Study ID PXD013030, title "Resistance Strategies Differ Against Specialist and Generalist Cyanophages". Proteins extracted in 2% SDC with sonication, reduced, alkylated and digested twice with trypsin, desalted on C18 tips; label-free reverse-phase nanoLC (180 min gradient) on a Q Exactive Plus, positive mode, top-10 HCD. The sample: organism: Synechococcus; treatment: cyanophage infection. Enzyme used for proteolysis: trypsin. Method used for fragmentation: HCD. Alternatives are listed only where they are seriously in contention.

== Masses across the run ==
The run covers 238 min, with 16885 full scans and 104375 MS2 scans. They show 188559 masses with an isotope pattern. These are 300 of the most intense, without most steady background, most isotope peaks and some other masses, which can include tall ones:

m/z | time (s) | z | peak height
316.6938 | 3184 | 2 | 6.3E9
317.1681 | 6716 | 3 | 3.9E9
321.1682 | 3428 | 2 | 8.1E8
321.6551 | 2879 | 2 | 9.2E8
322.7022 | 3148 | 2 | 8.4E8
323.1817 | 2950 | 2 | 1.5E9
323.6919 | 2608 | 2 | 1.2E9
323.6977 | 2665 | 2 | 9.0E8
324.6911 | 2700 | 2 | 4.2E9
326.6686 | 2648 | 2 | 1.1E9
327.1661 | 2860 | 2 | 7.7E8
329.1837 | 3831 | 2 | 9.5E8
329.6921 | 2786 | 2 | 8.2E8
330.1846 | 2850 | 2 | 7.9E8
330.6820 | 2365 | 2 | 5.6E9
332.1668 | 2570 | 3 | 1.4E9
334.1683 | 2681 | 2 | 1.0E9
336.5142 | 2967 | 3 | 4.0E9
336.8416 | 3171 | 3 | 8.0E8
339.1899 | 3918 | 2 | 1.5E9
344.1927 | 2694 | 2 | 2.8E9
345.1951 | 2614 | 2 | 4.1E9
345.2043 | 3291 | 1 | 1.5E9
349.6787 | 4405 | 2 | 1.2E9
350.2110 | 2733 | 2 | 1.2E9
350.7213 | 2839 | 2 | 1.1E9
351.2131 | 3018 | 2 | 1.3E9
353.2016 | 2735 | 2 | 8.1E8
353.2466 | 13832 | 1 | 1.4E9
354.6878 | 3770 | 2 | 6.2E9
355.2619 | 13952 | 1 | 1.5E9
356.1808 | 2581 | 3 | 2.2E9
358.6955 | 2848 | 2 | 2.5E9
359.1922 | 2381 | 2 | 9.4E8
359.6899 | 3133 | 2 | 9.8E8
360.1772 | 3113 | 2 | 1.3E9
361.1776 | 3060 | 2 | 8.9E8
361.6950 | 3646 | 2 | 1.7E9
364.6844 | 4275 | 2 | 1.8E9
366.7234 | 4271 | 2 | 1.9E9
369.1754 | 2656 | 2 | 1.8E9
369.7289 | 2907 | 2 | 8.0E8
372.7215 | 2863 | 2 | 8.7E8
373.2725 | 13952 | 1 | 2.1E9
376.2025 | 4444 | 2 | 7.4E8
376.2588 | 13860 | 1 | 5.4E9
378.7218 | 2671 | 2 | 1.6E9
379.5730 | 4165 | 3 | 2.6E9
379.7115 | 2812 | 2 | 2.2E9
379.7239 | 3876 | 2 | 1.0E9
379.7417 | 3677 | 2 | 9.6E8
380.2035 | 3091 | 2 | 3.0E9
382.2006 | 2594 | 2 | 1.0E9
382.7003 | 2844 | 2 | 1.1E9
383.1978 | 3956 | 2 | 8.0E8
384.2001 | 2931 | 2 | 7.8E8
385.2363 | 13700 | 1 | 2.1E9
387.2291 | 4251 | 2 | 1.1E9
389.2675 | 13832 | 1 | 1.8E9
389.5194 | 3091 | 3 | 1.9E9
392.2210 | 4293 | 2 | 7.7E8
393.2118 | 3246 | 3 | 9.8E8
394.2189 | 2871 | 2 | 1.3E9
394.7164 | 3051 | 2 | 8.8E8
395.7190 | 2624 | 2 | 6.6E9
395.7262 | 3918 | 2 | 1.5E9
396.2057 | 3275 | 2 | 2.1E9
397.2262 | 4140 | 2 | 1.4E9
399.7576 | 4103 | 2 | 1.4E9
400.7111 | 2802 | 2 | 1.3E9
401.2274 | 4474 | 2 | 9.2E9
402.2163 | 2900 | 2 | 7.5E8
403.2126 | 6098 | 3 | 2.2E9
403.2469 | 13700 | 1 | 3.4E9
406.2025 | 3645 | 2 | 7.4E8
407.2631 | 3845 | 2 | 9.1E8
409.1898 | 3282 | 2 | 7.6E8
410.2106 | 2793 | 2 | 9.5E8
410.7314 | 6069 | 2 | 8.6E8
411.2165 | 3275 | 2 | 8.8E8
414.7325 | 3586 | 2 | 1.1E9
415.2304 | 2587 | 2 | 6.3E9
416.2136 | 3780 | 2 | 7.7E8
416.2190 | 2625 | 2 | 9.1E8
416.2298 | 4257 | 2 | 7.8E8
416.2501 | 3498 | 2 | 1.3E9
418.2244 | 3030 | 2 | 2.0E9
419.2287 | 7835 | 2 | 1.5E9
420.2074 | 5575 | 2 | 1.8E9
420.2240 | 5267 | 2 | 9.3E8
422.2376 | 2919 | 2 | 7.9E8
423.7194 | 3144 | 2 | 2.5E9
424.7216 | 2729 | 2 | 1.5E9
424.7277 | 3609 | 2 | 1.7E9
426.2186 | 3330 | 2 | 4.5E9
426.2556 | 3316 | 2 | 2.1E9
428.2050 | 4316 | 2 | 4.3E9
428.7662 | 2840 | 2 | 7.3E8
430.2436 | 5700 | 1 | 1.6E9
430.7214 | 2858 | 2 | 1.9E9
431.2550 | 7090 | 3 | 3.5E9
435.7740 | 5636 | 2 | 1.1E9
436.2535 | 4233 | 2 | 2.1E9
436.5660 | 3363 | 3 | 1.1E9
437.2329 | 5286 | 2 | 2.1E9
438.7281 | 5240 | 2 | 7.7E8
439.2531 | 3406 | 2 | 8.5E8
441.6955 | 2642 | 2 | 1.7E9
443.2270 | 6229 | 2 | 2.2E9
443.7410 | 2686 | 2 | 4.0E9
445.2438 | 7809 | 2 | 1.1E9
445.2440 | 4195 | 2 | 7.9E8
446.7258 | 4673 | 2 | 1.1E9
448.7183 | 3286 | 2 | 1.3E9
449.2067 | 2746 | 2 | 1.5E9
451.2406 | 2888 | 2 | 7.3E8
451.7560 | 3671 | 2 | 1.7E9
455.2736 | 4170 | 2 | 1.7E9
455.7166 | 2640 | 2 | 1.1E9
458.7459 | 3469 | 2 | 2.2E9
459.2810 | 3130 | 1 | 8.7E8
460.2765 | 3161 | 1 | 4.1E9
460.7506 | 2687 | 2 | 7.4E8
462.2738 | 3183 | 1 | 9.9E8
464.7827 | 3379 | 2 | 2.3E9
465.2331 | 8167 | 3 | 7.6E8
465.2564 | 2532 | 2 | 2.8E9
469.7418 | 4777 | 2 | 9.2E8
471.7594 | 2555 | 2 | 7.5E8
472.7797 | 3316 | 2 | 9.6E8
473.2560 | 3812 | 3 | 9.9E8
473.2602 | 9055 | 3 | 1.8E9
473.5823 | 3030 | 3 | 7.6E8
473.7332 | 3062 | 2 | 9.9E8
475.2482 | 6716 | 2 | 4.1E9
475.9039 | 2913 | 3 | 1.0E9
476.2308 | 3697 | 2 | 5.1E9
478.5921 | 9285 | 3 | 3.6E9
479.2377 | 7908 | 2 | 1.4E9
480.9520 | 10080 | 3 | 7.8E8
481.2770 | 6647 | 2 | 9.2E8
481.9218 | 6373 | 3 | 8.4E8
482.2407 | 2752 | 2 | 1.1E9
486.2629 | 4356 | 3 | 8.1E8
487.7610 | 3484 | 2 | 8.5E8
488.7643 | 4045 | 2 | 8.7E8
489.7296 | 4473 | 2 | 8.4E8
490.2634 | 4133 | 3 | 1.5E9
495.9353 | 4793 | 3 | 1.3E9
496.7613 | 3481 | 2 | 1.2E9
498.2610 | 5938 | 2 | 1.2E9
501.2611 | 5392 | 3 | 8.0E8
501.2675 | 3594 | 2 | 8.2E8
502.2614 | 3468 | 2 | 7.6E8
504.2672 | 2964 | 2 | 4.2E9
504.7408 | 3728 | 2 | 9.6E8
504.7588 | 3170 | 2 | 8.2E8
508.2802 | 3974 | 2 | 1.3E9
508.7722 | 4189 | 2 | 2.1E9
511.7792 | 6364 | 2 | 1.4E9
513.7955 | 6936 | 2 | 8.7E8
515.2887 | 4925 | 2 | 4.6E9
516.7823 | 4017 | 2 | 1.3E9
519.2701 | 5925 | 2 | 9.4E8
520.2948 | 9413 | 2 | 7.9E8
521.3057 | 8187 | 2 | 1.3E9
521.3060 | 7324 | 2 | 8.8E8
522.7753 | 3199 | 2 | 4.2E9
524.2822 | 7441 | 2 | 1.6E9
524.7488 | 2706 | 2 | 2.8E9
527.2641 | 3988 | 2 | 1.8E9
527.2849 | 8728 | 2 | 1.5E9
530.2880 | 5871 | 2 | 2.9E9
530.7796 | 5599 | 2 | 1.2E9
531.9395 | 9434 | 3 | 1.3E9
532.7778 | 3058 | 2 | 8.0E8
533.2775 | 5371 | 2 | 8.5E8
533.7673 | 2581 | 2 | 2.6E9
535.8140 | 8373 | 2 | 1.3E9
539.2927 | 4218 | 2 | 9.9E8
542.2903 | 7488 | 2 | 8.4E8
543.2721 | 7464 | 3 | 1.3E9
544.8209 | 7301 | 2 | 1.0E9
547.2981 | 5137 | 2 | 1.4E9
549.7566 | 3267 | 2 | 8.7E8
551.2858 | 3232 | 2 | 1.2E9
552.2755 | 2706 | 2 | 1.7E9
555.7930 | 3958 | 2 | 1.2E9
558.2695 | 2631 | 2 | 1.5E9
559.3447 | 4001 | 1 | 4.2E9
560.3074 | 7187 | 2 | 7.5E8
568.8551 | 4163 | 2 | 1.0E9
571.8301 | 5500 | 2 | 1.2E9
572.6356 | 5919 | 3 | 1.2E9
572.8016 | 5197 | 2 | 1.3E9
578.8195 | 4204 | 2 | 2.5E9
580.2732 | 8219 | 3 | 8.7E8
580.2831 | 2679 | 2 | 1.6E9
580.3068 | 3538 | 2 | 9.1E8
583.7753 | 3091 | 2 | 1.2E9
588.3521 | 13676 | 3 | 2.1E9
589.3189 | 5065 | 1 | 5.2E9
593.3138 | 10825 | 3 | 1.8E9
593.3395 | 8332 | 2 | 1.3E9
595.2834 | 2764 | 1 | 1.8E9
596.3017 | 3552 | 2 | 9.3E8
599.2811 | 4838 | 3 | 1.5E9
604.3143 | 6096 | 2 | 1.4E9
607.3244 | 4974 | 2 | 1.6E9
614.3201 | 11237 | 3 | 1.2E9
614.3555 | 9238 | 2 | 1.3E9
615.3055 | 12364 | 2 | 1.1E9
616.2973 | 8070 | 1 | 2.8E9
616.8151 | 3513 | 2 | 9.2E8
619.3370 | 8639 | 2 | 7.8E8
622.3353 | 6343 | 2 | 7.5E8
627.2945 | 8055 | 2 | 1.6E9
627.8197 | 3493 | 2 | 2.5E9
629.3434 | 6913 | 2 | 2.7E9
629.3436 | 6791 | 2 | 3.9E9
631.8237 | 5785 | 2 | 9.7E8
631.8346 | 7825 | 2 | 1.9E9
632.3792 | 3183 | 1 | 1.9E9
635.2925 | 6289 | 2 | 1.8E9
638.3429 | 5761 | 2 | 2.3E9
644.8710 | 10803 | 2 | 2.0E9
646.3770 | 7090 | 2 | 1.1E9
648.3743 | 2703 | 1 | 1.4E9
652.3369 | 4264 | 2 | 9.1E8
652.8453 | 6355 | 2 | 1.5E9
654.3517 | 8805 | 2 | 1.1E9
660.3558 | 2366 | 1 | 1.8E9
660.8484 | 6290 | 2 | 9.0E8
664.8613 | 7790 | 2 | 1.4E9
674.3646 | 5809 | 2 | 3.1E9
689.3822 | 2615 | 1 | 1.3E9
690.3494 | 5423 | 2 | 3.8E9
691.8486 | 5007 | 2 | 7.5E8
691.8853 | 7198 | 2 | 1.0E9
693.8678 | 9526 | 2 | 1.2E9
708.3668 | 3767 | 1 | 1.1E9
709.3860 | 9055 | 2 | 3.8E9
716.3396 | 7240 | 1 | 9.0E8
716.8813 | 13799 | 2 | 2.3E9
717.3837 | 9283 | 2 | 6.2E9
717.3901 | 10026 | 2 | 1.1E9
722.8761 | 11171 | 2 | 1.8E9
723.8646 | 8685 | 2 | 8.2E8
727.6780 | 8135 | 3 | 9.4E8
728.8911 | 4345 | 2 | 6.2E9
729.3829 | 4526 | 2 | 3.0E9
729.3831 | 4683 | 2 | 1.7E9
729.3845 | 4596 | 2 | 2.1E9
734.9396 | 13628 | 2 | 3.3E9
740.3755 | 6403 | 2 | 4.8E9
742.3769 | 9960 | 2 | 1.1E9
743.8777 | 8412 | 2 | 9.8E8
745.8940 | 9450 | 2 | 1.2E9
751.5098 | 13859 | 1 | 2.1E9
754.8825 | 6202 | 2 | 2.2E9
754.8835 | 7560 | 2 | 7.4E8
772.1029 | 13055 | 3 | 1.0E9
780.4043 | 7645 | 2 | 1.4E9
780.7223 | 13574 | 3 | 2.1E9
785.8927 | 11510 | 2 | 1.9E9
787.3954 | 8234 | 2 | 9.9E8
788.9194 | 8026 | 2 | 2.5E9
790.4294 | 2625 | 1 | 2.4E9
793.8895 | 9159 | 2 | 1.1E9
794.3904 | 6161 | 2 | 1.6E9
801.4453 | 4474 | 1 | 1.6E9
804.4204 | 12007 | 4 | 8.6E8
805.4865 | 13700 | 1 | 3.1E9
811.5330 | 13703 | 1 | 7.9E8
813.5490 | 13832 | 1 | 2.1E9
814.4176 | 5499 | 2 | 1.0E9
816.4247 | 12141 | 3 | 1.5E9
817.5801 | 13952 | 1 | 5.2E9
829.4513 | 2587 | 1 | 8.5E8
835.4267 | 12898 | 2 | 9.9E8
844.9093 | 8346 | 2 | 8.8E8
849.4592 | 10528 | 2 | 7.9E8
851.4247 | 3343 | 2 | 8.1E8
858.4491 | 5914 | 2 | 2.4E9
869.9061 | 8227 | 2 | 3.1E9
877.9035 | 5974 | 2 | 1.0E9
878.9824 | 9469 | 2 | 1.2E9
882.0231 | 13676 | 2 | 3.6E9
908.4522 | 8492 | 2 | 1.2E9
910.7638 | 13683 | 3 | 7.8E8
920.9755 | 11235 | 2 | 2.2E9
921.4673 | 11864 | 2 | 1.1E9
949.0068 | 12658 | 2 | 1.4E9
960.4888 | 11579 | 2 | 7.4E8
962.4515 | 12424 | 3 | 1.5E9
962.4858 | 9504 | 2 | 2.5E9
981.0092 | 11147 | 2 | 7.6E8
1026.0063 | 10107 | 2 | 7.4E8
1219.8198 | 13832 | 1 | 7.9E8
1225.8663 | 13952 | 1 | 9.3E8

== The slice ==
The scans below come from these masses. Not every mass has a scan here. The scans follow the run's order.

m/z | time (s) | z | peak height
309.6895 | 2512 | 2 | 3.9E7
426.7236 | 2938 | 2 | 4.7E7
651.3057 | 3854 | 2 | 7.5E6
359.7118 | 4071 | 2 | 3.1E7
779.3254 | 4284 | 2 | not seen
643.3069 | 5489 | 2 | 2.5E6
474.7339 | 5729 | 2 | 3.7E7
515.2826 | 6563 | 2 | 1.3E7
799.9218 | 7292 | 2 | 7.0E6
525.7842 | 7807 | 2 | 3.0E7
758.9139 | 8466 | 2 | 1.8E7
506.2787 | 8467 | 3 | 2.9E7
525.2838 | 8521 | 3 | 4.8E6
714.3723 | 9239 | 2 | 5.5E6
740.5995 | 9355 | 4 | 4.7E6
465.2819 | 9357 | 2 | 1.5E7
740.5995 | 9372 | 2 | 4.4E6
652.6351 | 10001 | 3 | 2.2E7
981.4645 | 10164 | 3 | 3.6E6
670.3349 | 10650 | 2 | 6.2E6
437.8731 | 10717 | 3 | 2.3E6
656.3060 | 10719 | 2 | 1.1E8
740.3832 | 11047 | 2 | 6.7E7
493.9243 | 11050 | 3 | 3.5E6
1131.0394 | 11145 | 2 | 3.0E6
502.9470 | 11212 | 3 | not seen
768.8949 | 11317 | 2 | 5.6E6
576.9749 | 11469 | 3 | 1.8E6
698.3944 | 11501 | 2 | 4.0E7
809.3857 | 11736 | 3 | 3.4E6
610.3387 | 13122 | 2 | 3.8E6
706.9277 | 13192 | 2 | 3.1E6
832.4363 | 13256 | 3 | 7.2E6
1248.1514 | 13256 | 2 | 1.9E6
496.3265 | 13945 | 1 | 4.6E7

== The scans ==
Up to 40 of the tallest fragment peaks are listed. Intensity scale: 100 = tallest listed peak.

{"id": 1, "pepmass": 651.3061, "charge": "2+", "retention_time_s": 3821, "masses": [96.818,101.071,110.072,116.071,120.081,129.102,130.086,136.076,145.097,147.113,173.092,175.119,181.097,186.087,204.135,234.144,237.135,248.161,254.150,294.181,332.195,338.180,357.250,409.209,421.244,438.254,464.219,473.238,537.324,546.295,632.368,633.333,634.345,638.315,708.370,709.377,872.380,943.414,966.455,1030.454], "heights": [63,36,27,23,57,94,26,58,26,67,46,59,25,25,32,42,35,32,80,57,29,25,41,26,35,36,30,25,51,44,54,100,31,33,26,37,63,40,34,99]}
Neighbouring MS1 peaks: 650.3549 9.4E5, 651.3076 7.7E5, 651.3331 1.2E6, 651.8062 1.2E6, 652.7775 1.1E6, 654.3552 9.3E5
Rank 1: ATVSASM[+15.9949]N[+0.9840]AAFSK
Probability correct: 0.90
Peak labels: 120.081 is F immonium | 129.102 is y1-18 | 130.086 is y1-17 | 145.097 is a2 | 147.113 is y1 | 173.092 is b2 | 234.144 is y2 | 254.150 is b3-18 | 638.315 is y6 | 872.380 is y8 | 943.414 is y9 | 966.455 is y10-64 | 1030.454 is y10

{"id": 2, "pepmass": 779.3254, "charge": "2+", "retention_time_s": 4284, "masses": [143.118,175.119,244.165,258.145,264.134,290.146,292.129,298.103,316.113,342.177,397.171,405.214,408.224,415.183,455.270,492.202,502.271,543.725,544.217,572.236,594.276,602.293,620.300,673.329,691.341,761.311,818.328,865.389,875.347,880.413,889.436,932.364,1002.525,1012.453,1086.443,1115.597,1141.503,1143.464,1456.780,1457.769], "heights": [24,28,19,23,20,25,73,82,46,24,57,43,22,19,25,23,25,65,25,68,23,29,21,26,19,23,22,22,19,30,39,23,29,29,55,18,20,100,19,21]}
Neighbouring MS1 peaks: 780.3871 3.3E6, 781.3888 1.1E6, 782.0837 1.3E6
Rank 1: [+42.0106]-ADSVGPGGGGPGDSDDR
Probability correct: 0.99
Peak labels: 175.119 is y1 | 290.146 is y2 | 298.103 is b3-18 | 316.113 is b3 | 397.171 is b4-18 | 415.183 is b4 | 492.202 is y4 | 543.725 is y12^2+ | 572.236 is y13^2+ | 761.311 is y7 | 818.328 is y8 | 875.347 is y9 | 932.364 is y10 | 1086.443 is y12 | 1143.464 is y13

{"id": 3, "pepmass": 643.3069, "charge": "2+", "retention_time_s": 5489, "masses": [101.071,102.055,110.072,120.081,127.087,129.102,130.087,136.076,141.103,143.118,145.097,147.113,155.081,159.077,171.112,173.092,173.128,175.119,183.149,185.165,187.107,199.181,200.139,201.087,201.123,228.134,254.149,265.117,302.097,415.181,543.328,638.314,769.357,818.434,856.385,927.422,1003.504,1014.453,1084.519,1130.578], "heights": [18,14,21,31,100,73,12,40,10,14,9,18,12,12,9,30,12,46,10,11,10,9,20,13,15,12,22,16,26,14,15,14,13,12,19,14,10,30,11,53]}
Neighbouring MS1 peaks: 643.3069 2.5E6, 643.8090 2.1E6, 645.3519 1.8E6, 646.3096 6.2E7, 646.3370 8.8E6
Against scan 1, this peptide measures about 16.00 Da lighter. The peaks in common include that scan's b2, y1 and y6. Shifted by that mass: scan 1's y8 to 856.385, y9 to 927.422, y10 to 1014.453.
Rank 1: ATVSASMN[+0.9840]AAFSK
Probability correct: 0.90
Peak labels: 120.081 is F immonium | 129.102 is y1-18 | 130.087 is y1-17 | 145.097 is a2 | 147.113 is y1 | 155.081 is b2-18 | 173.092 is b2 | 254.149 is b3-18 | 638.314 is y6 | 769.357 is y7 | 856.385 is y8 | 927.422 is y9 | 1014.453 is y10

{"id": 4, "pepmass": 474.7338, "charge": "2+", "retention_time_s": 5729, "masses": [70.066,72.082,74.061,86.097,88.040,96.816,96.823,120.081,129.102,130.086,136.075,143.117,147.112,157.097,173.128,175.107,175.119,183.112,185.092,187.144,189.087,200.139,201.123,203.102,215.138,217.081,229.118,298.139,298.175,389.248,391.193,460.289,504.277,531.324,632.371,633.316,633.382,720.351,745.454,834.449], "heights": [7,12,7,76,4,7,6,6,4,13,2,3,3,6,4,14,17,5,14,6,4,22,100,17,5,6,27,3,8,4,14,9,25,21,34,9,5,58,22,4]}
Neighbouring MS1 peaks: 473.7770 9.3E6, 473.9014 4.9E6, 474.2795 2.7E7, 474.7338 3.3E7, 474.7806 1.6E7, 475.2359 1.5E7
Rank 1: DLSELTDR
Probability correct: 0.98
Peak labels: 74.061 is T immonium | 86.097 is L/I immonium | 88.040 is a1 | 175.119 is y1 | 187.144 is internal LT-28 | 189.087 is internal SE-28 | 201.123 is a2 | 215.138 is internal LT | 217.081 is internal SE | 229.118 is b2 | 298.139 is b3-18 | 391.193 is y3 | 504.277 is y4 | 633.316 is y5 | 720.351 is y6

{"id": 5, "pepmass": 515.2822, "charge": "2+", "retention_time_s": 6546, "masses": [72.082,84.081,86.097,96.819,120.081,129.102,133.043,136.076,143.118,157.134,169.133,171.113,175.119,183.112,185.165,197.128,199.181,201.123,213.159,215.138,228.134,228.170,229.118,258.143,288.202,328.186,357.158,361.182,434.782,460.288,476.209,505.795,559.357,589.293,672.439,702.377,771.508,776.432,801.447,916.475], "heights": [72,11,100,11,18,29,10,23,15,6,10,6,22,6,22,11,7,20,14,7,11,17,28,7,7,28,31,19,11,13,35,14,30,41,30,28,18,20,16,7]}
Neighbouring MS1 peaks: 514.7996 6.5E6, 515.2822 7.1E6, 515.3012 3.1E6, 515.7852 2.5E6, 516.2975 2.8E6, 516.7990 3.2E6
Rank 1: LDVLIN[+0.9840]GER
Probability correct: 0.99
Peak labels: 72.082 is V immonium | 86.097 is L/I immonium | 175.119 is y1 | 185.165 is internal VL-28 | 201.123 is a2 | 213.159 is internal VL | 229.118 is b2 | 328.186 is b3 | 361.182 is y3 | 476.209 is y4 | 589.293 is y5 | 702.377 is y6 | 801.447 is y7 | 916.475 is y8

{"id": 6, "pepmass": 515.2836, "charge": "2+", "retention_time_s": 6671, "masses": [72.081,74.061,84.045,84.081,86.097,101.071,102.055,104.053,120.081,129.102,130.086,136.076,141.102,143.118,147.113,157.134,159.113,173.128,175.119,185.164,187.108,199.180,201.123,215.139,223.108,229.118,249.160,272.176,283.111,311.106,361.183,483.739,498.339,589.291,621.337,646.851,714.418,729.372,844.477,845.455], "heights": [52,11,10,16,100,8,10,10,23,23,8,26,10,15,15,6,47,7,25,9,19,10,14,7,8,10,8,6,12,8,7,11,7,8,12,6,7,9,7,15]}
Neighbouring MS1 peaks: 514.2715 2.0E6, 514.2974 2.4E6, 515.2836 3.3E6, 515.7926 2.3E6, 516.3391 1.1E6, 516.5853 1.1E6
Rank 1: LDVLIN[+0.9840]GER
Probability correct: 0.35
Peak labels: 72.081 is V immonium | 84.045 is E-18 immonium | 86.097 is L/I immonium | 102.055 is E immonium | 175.119 is y1 | 201.123 is a2 | 229.118 is b2 | 361.183 is y3 | 589.291 is y5

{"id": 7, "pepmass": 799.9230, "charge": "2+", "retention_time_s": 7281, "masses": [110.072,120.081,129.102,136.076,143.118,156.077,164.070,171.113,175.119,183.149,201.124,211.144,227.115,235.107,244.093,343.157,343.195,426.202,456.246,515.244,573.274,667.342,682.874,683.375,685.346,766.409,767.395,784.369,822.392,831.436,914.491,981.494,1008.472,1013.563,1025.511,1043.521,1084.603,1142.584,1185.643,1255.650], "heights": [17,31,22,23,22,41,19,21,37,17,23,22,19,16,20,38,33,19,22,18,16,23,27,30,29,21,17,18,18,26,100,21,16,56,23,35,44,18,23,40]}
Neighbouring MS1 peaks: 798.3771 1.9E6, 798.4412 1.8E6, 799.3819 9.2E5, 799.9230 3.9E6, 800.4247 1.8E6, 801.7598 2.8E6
Rank 1: GLDQTAVLPGGDSQLK
Probability correct: 0.90
Peak labels: 129.102 is y1-18 | 143.118 is a2 | 171.113 is b2 | 515.244 is b5 | 667.342 is b7-18 | 685.346 is b7 | 784.369 is y8-17 | 914.491 is y9 | 1013.563 is y10 | 1084.603 is y11 | 1185.643 is y12

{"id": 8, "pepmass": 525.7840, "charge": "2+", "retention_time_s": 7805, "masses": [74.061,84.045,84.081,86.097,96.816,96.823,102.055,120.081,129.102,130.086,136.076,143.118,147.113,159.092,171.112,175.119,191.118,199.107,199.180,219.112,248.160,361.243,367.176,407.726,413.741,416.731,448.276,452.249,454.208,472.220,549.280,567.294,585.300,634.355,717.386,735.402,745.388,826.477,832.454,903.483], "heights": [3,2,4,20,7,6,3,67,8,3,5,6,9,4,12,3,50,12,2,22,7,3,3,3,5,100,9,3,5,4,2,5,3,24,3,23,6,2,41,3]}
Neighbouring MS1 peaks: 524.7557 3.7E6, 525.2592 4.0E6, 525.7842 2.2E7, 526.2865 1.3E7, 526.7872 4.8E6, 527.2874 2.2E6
Rank 1: FAPTWSITK
Probability correct: 0.99
Peak labels: 74.061 is T immonium | 84.081 is K-17 immonium | 86.097 is L/I immonium | 120.081 is F immonium | 129.102 is y1-18 | 130.086 is y1-17 | 147.113 is y1 | 159.092 is W immonium | 171.112 is internal PT-28 | 191.118 is a2 | 199.107 is internal PT | 219.112 is b2 | 248.160 is y2 | 361.243 is y3 | 407.726 is y7-18^2+ | 416.731 is y7^2+ | 448.276 is y4 | 452.249 is y8^2+ | 472.220 is internal PTWS | 585.300 is internal PTWSI | 634.355 is y5 | 717.386 is y6-18 | 735.402 is y6 | 832.454 is y7 | 903.483 is y8

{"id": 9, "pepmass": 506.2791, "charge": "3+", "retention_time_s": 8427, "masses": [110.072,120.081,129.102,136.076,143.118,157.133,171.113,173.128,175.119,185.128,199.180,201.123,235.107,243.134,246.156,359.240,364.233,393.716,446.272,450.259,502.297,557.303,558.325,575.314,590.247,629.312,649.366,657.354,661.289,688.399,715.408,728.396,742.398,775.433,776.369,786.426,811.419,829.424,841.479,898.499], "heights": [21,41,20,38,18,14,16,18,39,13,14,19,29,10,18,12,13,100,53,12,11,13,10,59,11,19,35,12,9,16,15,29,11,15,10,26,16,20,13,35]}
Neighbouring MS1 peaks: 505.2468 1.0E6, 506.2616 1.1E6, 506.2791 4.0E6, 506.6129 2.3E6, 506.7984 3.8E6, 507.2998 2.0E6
Rank 1: KLEEELSLESIAR
Probability correct: 0.99
Peak labels: 175.119 is y1 | 246.156 is y2 | 359.240 is y3 | 446.272 is y4 | 557.303 is y5-18 | 575.314 is y5 | 629.312 is b5 | 688.399 is y6 | 742.398 is b6 | 775.433 is y7 | 811.419 is b7-18 | 829.424 is b7

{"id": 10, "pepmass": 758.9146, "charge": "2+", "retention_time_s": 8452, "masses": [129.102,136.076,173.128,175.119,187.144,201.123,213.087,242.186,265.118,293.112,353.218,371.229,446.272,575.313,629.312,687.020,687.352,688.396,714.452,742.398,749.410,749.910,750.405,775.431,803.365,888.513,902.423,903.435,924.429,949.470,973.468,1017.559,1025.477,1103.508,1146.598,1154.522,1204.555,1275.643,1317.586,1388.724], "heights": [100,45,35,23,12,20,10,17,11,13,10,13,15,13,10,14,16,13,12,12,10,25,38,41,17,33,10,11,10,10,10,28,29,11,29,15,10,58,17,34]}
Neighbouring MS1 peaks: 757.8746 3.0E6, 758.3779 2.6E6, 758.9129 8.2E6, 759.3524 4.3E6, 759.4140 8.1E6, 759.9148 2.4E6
Same neutral mass as scan 9, at another charge and at about the same time. The peaks in common include scan 9's b5, b6, y1, y4, y5, y6 and y7.
Rank 1: KLEEELSLESIAR
Probability correct: 0.99
Peak labels: 175.119 is y1 | 242.186 is b2 | 353.218 is b3-18 | 371.229 is b3 | 446.272 is y4 | 575.313 is y5 | 629.312 is b5 | 688.396 is y6 | 742.398 is b6 | 749.910 is prec-18^2+ | 750.405 is prec-17^2+ | 775.431 is y7 | 888.513 is y8 | 1017.559 is y9 | 1146.598 is y10 | 1275.643 is y11 | 1388.724 is y12
Another precursor seems to contribute: SLYETDDFDTALK, 2+, precursor 759.35. Ions: 201.123 is b2 | 924.429 is y8 | 1025.477 is y9 | 1154.522 is y10 | 1317.586 is y11

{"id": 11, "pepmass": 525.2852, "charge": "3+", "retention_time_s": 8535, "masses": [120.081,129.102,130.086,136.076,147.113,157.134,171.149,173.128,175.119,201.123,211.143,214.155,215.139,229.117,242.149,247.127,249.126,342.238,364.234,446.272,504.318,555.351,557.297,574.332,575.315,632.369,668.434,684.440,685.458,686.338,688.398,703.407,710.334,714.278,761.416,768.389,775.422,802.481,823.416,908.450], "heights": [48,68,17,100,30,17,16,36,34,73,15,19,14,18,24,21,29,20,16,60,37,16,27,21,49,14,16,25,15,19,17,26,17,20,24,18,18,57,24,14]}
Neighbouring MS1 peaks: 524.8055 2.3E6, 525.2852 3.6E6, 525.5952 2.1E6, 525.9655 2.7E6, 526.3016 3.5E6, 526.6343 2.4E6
Rank 1: KLEE[+57.0215]ELSLESIAR
Probability correct: 0.25
Could also be: KLE[+57.0215]EELSLESIAR (confidence 0.25); KLEEE[+57.0215]LSLESIAR (confidence 0.25)
Peak labels for the leading candidate: 175.119 is y1 | 446.272 is y4 | 557.297 is b4 | 575.315 is y5 | 686.338 is b5 | 688.398 is y6

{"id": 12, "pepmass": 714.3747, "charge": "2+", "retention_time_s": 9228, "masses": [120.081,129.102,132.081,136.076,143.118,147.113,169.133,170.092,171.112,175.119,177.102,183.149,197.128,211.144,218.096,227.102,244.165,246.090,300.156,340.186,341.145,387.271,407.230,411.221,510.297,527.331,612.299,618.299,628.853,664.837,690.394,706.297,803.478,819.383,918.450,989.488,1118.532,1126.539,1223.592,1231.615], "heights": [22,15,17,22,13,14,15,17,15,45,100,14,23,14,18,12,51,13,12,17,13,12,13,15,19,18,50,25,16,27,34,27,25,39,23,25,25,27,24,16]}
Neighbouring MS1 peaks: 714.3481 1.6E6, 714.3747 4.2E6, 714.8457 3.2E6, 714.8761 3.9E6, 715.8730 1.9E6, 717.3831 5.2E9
Rank 1: VPLEAVLSEEADR
Probability correct: 0.99
Peak labels: 169.133 is a2 | 175.119 is y1 | 197.128 is b2 | 300.156 is internal EAV | 340.186 is internal PLE | 411.221 is internal PLEA | 510.297 is b5 | 664.837 is y12^2+ | 706.297 is y6 | 819.383 is y7 | 918.450 is y8 | 989.488 is y9 | 1118.532 is y10 | 1231.615 is y11

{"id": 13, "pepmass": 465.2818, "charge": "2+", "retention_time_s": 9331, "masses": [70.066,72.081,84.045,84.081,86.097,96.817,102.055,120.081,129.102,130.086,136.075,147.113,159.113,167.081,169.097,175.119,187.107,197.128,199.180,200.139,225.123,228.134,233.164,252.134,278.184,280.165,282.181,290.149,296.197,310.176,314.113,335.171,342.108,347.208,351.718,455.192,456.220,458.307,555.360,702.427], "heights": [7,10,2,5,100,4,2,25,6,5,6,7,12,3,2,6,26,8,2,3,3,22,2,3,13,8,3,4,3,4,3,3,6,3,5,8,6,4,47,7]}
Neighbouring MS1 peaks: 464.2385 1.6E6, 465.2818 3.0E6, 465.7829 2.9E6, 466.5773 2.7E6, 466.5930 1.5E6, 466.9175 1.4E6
Rank 1: GGLFPALVR
Probability correct: 0.98
Peak labels: 70.066 is P immonium | 72.081 is V immonium | 86.097 is L/I immonium | 120.081 is F immonium | 169.097 is internal PA | 175.119 is y1 | 200.139 is a3 | 228.134 is b3 | 278.184 is y5^2+ | 282.181 is internal PAL | 351.718 is y6^2+ | 458.307 is y4 | 555.360 is y5 | 702.427 is y6

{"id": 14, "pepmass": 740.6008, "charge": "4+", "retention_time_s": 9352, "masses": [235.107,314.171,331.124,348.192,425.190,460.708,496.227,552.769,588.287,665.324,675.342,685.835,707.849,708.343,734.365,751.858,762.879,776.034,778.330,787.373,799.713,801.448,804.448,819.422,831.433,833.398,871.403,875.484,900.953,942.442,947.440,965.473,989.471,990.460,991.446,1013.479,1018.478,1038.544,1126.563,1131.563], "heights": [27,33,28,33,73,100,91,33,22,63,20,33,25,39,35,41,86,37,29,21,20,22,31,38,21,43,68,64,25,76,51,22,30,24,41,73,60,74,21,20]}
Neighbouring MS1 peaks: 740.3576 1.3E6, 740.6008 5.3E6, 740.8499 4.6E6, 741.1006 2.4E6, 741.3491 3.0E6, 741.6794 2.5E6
Rank 1: EALM[+15.9949]TAPNHPWVFETTLSHDPGSNYK picked at isotope +1
Probability correct: 0.50
Peak labels: 314.171 is b3 | 665.324 is y6 | 776.034 is y20^3+ | 799.713 is y21^3+ | 833.398 is y22^3+ | 989.471 is y17^2+

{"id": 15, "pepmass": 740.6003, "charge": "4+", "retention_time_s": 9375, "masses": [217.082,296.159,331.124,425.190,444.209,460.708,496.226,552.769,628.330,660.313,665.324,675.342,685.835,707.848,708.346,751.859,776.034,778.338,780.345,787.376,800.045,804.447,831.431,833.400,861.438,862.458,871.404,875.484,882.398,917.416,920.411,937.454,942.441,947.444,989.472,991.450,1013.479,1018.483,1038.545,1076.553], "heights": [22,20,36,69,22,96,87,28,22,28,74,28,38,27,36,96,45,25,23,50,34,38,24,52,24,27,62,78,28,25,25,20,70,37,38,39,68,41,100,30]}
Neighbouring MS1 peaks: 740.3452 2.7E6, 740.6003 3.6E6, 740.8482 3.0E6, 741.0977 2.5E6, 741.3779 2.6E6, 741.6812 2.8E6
Rank 1: EALM[+15.9949]TAPNHPWVFETTLSHDPGSNYK picked at isotope +1
Probability correct: 0.75
Peak labels: 296.159 is b3-18 | 660.313 is y12^2+ | 665.324 is y6 | 776.034 is y20^3+ | 780.345 is y7 | 833.400 is y22^3+ | 882.398 is y23^3+ | 917.416 is y8 | 989.472 is y17^2+

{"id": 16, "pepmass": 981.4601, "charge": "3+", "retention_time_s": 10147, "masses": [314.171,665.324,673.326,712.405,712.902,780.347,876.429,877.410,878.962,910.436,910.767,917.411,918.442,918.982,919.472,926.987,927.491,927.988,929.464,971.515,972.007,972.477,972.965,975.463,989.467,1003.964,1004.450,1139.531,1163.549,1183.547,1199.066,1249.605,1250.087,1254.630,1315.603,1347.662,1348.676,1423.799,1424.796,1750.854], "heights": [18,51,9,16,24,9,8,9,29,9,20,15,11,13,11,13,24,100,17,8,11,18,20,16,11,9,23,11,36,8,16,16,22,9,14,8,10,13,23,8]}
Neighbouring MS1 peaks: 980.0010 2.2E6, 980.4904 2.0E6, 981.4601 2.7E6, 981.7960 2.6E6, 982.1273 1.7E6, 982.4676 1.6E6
Rank 1: EALMTAPNHPWVFETTLSHDPGSNYK
Probability correct: 0.90
Peak labels: 314.171 is b3 | 665.324 is y6 | 780.347 is y7 | 917.411 is y8 | 975.463 is prec-18^3+ | 989.467 is y17^2+ | 1004.450 is y9 | 1139.531 is b20^2+ | 1163.549 is y20^2+ | 1199.066 is y21^2+ | 1347.662 is b12 | 1348.676 is b12 isotope

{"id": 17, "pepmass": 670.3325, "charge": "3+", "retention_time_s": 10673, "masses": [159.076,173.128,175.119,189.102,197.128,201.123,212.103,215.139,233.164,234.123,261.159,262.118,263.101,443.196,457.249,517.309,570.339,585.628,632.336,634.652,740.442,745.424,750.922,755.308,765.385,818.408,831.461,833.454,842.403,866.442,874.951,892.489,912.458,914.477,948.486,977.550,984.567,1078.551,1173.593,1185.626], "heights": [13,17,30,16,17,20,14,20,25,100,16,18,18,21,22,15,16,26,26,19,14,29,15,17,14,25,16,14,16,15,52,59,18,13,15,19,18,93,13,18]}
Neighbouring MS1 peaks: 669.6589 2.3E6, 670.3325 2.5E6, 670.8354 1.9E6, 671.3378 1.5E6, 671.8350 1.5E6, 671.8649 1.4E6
Rank 1: unassigned

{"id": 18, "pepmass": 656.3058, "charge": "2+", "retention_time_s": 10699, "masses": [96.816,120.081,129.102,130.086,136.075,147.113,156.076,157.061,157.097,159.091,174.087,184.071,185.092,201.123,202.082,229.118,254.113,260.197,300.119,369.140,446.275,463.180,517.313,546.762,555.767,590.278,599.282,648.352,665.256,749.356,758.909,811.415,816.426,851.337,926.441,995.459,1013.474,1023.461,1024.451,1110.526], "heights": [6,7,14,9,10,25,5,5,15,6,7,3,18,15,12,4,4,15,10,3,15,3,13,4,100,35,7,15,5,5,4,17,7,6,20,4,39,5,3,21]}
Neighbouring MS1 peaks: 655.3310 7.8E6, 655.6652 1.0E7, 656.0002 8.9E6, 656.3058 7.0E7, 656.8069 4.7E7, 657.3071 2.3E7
Rank 1: GGSPSDYMAWLK
Probability correct: 0.99
Peak labels: 129.102 is y1-18 | 130.086 is y1-17 | 136.075 is Y immonium | 147.113 is y1 | 157.097 is internal SP-28 | 159.091 is W immonium | 174.087 is a3 | 184.071 is b3-18 | 185.092 is internal SP | 202.082 is b3 | 260.197 is y2 | 300.119 is internal PSD | 446.275 is y3 | 463.180 is internal PSDY | 517.313 is y4 | 546.762 is y9-18^2+ | 555.767 is y9^2+ | 590.278 is y10-18^2+ | 599.282 is y10^2+ | 648.352 is y5 | 665.256 is internal PSDYMA | 811.415 is y6 | 926.441 is y7 | 995.459 is y8-18 | 1013.474 is y8 | 1110.526 is y9

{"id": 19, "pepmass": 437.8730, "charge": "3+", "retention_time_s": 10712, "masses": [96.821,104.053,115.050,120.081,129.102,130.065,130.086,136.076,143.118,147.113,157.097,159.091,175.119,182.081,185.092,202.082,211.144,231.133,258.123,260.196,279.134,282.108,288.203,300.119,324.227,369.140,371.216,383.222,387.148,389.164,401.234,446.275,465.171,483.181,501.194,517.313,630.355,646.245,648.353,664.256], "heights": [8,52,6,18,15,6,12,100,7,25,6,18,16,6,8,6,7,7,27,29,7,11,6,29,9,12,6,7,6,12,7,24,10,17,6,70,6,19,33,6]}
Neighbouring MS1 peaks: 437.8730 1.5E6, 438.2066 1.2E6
The same neutral mass as scan 18, in a different charge state and at about the same time. Recurring here: scan 18's b3, y1, y2, y3, y4 and y5.
Rank 1: GGSPSDYMAWLK
Probability correct: 0.99
Peak labels: 104.053 is M immonium | 115.050 is b2 | 129.102 is y1-18 | 130.086 is y1-17 | 136.076 is Y immonium | 147.113 is y1 | 157.097 is internal SP-28 | 159.091 is W immonium | 185.092 is internal SP | 202.082 is b3 | 258.123 is internal AW | 260.196 is y2 | 282.108 is internal PSD-18 | 300.119 is internal PSD | 387.148 is internal SPSD | 389.164 is internal MAW | 446.275 is y3 | 483.181 is b6-18 | 501.194 is b6 | 517.313 is y4 | 646.245 is b7-18 | 648.353 is y5 | 664.256 is b7

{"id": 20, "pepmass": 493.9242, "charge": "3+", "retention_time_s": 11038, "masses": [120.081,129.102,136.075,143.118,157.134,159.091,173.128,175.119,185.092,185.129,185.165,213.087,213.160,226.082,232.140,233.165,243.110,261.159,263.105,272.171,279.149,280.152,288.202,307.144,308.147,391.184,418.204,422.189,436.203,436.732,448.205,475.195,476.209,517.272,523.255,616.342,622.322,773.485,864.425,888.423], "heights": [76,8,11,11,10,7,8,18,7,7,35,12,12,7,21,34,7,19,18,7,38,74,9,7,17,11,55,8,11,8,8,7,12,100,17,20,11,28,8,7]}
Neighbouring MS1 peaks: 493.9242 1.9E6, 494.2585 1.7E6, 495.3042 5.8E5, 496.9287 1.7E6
Rank 1: FLFDVNQVVGEGR
Probability correct: 0.99
Peak labels: 120.081 is F immonium | 175.119 is y1 | 232.140 is y2 | 233.165 is a2 | 243.110 is internal NQ | 261.159 is b2 | 263.105 is internal FD | 418.204 is y4 | 517.272 is y5 | 523.255 is b4 | 616.342 is y6 | 622.322 is b5 | 864.425 is b7

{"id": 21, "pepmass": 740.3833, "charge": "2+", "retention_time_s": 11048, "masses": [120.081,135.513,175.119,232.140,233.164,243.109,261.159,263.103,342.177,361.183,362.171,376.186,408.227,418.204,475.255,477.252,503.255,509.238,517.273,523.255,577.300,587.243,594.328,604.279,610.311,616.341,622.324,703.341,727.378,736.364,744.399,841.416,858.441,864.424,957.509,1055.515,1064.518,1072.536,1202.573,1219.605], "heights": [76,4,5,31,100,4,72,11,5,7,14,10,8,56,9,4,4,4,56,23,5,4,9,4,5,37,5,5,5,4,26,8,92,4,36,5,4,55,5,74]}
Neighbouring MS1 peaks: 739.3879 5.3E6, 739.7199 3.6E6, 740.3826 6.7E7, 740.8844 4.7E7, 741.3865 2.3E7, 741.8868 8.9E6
Same neutral mass as scan 20, in a different charge state and at about the same time. Shared peaks include that scan's b4, b5, b7, y1, y2, y4, y5 and y6.
Rank 1: FLFDVNQVVGEGR
Probability correct: 0.99
Peak labels: 120.081 is F immonium | 175.119 is y1 | 232.140 is y2 | 233.164 is a2 | 243.109 is internal NQ | 261.159 is b2 | 263.103 is internal FD | 342.177 is internal VNQ | 361.183 is y3 | 362.171 is internal FDV | 376.186 is internal LFD | 408.227 is b3 | 418.204 is y4 | 475.255 is internal LFDV | 517.273 is y5 | 523.255 is b4 | 594.328 is a5 | 610.311 is y11^2+ | 616.341 is y6 | 622.324 is b5 | 727.378 is y7-17 | 736.364 is b6 | 744.399 is y7 | 841.416 is y8-17 | 858.441 is y8 | 864.424 is b7 | 957.509 is y9 | 1055.515 is y10-17 | 1072.536 is y10 | 1202.573 is y11-17 | 1219.605 is y11

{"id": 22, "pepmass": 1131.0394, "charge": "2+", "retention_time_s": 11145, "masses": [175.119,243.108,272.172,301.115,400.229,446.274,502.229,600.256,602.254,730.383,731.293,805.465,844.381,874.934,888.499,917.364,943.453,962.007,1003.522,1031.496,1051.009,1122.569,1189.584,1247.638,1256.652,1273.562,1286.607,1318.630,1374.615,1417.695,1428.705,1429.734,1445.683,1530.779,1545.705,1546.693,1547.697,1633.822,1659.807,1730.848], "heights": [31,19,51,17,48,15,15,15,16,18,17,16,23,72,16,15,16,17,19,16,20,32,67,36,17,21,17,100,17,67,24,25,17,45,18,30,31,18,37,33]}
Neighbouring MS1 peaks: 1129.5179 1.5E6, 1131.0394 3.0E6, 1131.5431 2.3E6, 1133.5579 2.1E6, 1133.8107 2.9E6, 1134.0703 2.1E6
Rank 1: MVDGQAELVEGEDFDLIQPR
Probability correct: 0.99
Peak labels: 175.119 is y1 | 272.172 is y2 | 301.115 is internal DGQ | 400.229 is y3 | 602.254 is b6 | 731.293 is b7 | 844.381 is b8 | 888.499 is y7 | 943.453 is b9 | 1003.522 is y8 | 1189.584 is y10 | 1318.630 is y11 | 1417.695 is y12 | 1530.779 is y13 | 1659.807 is y14 | 1730.848 is y15

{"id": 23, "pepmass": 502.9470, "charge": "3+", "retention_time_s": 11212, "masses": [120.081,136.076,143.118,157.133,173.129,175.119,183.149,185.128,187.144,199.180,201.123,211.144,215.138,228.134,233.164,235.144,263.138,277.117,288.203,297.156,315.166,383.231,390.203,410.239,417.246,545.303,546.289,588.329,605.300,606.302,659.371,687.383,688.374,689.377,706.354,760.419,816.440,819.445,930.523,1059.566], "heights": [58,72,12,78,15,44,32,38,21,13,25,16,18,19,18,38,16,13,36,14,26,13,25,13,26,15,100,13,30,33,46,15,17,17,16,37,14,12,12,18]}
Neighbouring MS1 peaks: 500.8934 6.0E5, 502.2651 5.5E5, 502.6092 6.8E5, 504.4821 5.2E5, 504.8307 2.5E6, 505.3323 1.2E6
Rank 1: ALYVEGLTIEELR picked at isotope +1
Probability correct: 0.99
Peak labels: 136.076 is Y immonium | 157.133 is a2 | 175.119 is y1 | 185.128 is b2 | 187.144 is internal LT-28 | 215.138 is internal LT | 235.144 is internal YV-28 | 263.138 is internal YV | 288.203 is y2 | 417.246 is y3 | 546.289 is y4 | 659.371 is y5 | 760.419 is y6 | 930.523 is y8 | 1059.566 is y9

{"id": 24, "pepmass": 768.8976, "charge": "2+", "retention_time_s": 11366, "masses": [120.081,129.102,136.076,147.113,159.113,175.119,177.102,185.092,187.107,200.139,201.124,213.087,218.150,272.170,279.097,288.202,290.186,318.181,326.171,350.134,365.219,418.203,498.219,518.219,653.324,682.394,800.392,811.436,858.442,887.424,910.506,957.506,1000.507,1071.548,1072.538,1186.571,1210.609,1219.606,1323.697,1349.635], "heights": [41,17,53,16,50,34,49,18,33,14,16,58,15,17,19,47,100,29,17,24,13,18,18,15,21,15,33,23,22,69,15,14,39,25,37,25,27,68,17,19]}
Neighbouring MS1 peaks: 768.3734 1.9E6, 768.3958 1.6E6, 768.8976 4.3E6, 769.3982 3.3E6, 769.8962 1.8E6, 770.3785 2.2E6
Against scan 21, this peptide measures about 57.03 Da heavier. Shared peaks include scan 21's y1, y4, y8, y9, y10 and y11. Moved by the same mass: that scan's b2 to 318.181.
Rank 1: [+57.0215]-FLFDVNQVVGEGR
Probability correct: 0.60
Peak labels: 120.081 is F immonium | 175.119 is y1 | 177.102 is a1 | 290.186 is a2 | 318.181 is b2 | 418.203 is y4 | 858.442 is y8 | 957.506 is y9 | 1072.538 is y10 | 1219.606 is y11

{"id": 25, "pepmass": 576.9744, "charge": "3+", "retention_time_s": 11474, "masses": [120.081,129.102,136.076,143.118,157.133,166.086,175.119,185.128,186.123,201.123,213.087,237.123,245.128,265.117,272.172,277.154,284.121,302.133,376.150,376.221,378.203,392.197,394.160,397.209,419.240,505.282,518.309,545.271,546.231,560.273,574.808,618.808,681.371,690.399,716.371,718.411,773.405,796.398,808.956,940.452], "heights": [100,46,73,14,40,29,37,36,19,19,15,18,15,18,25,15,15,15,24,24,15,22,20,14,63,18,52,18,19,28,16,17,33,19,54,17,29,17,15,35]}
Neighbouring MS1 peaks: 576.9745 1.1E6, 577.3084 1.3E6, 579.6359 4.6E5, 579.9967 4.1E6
Rank 1: GKPFFLVGSDYVFPR
Probability correct: 0.99
Peak labels: 120.081 is F immonium | 136.076 is Y immonium | 175.119 is y1 | 186.123 is b2 | 245.128 is internal PF | 272.172 is y2 | 392.197 is internal PFF | 419.240 is y3 | 505.282 is internal PFFL | 518.309 is y4 | 681.371 is y5 | 690.399 is b6 | 796.398 is y6 | 940.452 is y8

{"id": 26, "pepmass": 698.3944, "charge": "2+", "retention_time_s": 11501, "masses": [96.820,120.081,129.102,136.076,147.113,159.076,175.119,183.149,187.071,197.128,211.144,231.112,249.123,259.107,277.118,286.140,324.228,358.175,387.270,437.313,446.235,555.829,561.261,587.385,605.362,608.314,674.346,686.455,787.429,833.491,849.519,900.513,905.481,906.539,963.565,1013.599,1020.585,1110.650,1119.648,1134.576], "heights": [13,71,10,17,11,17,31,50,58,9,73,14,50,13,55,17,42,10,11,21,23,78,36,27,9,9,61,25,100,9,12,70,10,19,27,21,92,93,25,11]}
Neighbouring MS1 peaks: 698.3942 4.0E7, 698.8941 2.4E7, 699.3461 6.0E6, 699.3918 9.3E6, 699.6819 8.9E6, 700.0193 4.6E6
Rank 1: GEVPLILIDAAER
Probability correct: 0.99
Peak labels: 159.076 is a2 | 175.119 is y1 | 183.149 is internal PL-28 | 187.071 is b2 | 197.128 is internal VP | 211.144 is internal PL | 286.140 is b3 | 324.228 is internal PLI | 358.175 is y3-17 | 437.313 is internal PLIL | 446.235 is y4 | 555.829 is y10^2+ | 561.261 is y5 | 605.362 is y11^2+ | 674.346 is y6 | 787.429 is y7 | 900.513 is y8 | 1013.599 is y9 | 1110.650 is y10
Another precursor seems to contribute: EFVGGGYVTVLVR, 2+, precursor 698.39. Ions: 277.118 is b2 | 387.270 is y3 | 587.385 is y5 | 686.455 is y6 | 849.519 is y7 | 906.539 is y8 | 963.565 is y9 | 1020.585 is y10 | 1119.648 is y11

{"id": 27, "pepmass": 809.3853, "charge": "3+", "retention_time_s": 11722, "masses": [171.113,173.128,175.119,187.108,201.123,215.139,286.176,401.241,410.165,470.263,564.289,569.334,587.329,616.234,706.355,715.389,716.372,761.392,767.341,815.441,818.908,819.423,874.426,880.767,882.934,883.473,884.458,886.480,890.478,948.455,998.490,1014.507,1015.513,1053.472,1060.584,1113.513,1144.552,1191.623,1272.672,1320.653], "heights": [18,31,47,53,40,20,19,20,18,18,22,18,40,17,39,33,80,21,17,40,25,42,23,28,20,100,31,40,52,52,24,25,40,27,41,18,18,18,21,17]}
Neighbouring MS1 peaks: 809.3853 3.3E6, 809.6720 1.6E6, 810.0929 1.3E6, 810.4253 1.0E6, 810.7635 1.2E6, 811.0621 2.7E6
Rank 1: LSDDVMQDGDSVLVFNFRPDR picked at isotope +1
Probability correct: 0.90
Peak labels: 173.128 is a2 | 175.119 is y1 | 201.123 is b2 | 761.392 is y13^2+ | 818.908 is y14^2+ | 874.426 is y15-17^2+ | 882.934 is y15^2+ | 948.455 is y16^2+

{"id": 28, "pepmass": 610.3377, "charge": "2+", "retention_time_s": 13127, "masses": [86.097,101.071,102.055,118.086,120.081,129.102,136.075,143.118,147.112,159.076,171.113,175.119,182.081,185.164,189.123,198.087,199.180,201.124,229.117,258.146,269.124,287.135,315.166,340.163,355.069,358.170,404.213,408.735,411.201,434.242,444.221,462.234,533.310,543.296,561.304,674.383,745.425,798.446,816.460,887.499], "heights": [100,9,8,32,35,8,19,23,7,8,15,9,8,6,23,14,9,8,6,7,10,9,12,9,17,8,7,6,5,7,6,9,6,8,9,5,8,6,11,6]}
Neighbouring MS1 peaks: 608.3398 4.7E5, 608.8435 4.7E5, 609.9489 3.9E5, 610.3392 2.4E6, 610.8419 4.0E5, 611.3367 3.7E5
Rank 1: SGLGFVLAAAGSAV
Probability correct: 0.99
Peak labels: 86.097 is L/I immonium | 118.086 is y1 | 120.081 is F immonium | 159.076 is internal SA | 171.113 is y2-18 | 189.123 is y2 | 258.146 is b3 | 287.135 is internal AAGS | 315.166 is b4 | 404.213 is y5 | 434.242 is a5 | 444.221 is b5-18 | 462.234 is b5 | 533.310 is a6 | 543.296 is b6-18 | 561.304 is b6 | 674.383 is b7 | 745.425 is b8 | 798.446 is b9-18 | 816.460 is b9 | 887.499 is b10

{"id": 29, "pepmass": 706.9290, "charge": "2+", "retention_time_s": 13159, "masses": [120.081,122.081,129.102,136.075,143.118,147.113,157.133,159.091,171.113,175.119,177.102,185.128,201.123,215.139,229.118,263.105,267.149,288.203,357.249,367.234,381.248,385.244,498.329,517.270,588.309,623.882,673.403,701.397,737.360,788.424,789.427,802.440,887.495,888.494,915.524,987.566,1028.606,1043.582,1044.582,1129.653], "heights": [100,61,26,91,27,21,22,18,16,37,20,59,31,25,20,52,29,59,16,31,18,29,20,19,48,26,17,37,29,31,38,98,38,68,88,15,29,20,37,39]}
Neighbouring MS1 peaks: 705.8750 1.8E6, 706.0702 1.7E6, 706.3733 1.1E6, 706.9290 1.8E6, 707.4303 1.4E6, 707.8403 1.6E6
Rank 1: LAVTLLTIANDIR
Probability correct: 0.99
Peak labels: 143.118 is internal AV-28 | 157.133 is a2 | 171.113 is internal AV | 175.119 is y1 | 185.128 is b2 | 201.123 is internal VT | 215.139 is internal TL | 229.118 is internal DI | 288.203 is y2 | 357.249 is a4 | 367.234 is b4-18 | 385.244 is b4 | 498.329 is b5 | 517.270 is y4 | 588.309 is y5 | 701.397 is y6 | 802.440 is y7 | 915.524 is y8 | 1028.606 is y9 | 1129.653 is y10
Another precursor seems to contribute: GFYGVVDALINSR, 2+, precursor 705.87. Ions: 673.403 is y6 | 788.424 is y7 | 887.495 is y8 | 1043.582 is y10

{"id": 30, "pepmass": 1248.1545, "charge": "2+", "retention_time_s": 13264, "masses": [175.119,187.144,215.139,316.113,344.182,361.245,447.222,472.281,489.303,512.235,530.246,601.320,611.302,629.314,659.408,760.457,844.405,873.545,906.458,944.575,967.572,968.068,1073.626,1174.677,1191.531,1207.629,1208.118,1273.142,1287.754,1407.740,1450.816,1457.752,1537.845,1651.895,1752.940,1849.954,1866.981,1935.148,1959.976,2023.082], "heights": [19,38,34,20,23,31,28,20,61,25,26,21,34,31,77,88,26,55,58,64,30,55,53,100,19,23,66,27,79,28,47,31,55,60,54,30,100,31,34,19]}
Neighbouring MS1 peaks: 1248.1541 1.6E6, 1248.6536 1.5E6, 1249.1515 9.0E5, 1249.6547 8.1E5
Rank 1: TIEEGVNTNSYLTEALTGIQTIK
Probability correct: 0.90
Peak labels: 187.144 is a2 | 215.139 is b2 | 316.113 is internal EEG | 344.182 is b3 | 361.245 is y3 | 472.281 is y4-17 | 489.303 is y4 | 512.235 is b5-18 | 530.246 is b5 | 601.320 is a6 | 611.302 is b6-18 | 629.314 is b6 | 659.408 is y6 | 760.457 is y7 | 844.405 is b8 | 873.545 is y8 | 944.575 is y9 | 1073.626 is y10 | 1174.677 is y11 | 1287.754 is y12 | 1450.816 is y13 | 1537.845 is y14 | 1651.895 is y15 | 1752.940 is y16 | 1849.954 is y17-17 | 1866.981 is y17 | 2023.082 is y19

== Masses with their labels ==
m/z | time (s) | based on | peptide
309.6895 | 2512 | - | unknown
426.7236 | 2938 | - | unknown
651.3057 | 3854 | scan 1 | ATVSASM[+15.9949]N[+0.9840]AAFSK
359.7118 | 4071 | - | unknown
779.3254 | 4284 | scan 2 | [+42.0106]-ADSVGPGGGGPGDSDDR
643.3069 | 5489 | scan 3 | ATVSASMN[+0.9840]AAFSK
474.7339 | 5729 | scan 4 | DLSELTDR
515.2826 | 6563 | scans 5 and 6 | LDVLIN[+0.9840]GER
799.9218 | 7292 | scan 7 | GLDQTAVLPGGDSQLK
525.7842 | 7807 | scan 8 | FAPTWSITK
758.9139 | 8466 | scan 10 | KLEEELSLESIAR
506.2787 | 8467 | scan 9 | KLEEELSLESIAR
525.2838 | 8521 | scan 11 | KLEE[+57.0215]ELSLESIAR (only a guess)
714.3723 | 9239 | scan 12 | VPLEAVLSEEADR
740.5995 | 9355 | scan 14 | EALM[+15.9949]TAPNHPWVFETTLSHDPGSNYK picked at isotope +1 (only a guess)
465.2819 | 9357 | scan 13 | GGLFPALVR
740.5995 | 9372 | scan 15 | EALM[+15.9949]TAPNHPWVFETTLSHDPGSNYK picked at isotope +1 (uncertain)
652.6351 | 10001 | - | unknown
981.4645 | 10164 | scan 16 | EALMTAPNHPWVFETTLSHDPGSNYK
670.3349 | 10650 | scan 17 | unknown
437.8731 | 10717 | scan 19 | GGSPSDYMAWLK
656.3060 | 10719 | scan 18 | GGSPSDYMAWLK
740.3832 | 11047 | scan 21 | FLFDVNQVVGEGR
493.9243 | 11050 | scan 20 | FLFDVNQVVGEGR
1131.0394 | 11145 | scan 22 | MVDGQAELVEGEDFDLIQPR
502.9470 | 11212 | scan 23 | ALYVEGLTIEELR picked at isotope +1
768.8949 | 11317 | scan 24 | [+57.0215]-FLFDVNQVVGEGR (uncertain)
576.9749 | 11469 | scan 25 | GKPFFLVGSDYVFPR
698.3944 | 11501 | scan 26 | GEVPLILIDAAER
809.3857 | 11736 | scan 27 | LSDDVMQDGDSVLVFNFRPDR picked at isotope +1
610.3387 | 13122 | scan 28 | SGLGFVLAAAGSAV
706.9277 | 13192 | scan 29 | LAVTLLTIANDIR
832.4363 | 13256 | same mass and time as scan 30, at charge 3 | TIEEGVNTNSYLTEALTGIQTIK
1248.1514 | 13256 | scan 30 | TIEEGVNTNSYLTEALTGIQTIK
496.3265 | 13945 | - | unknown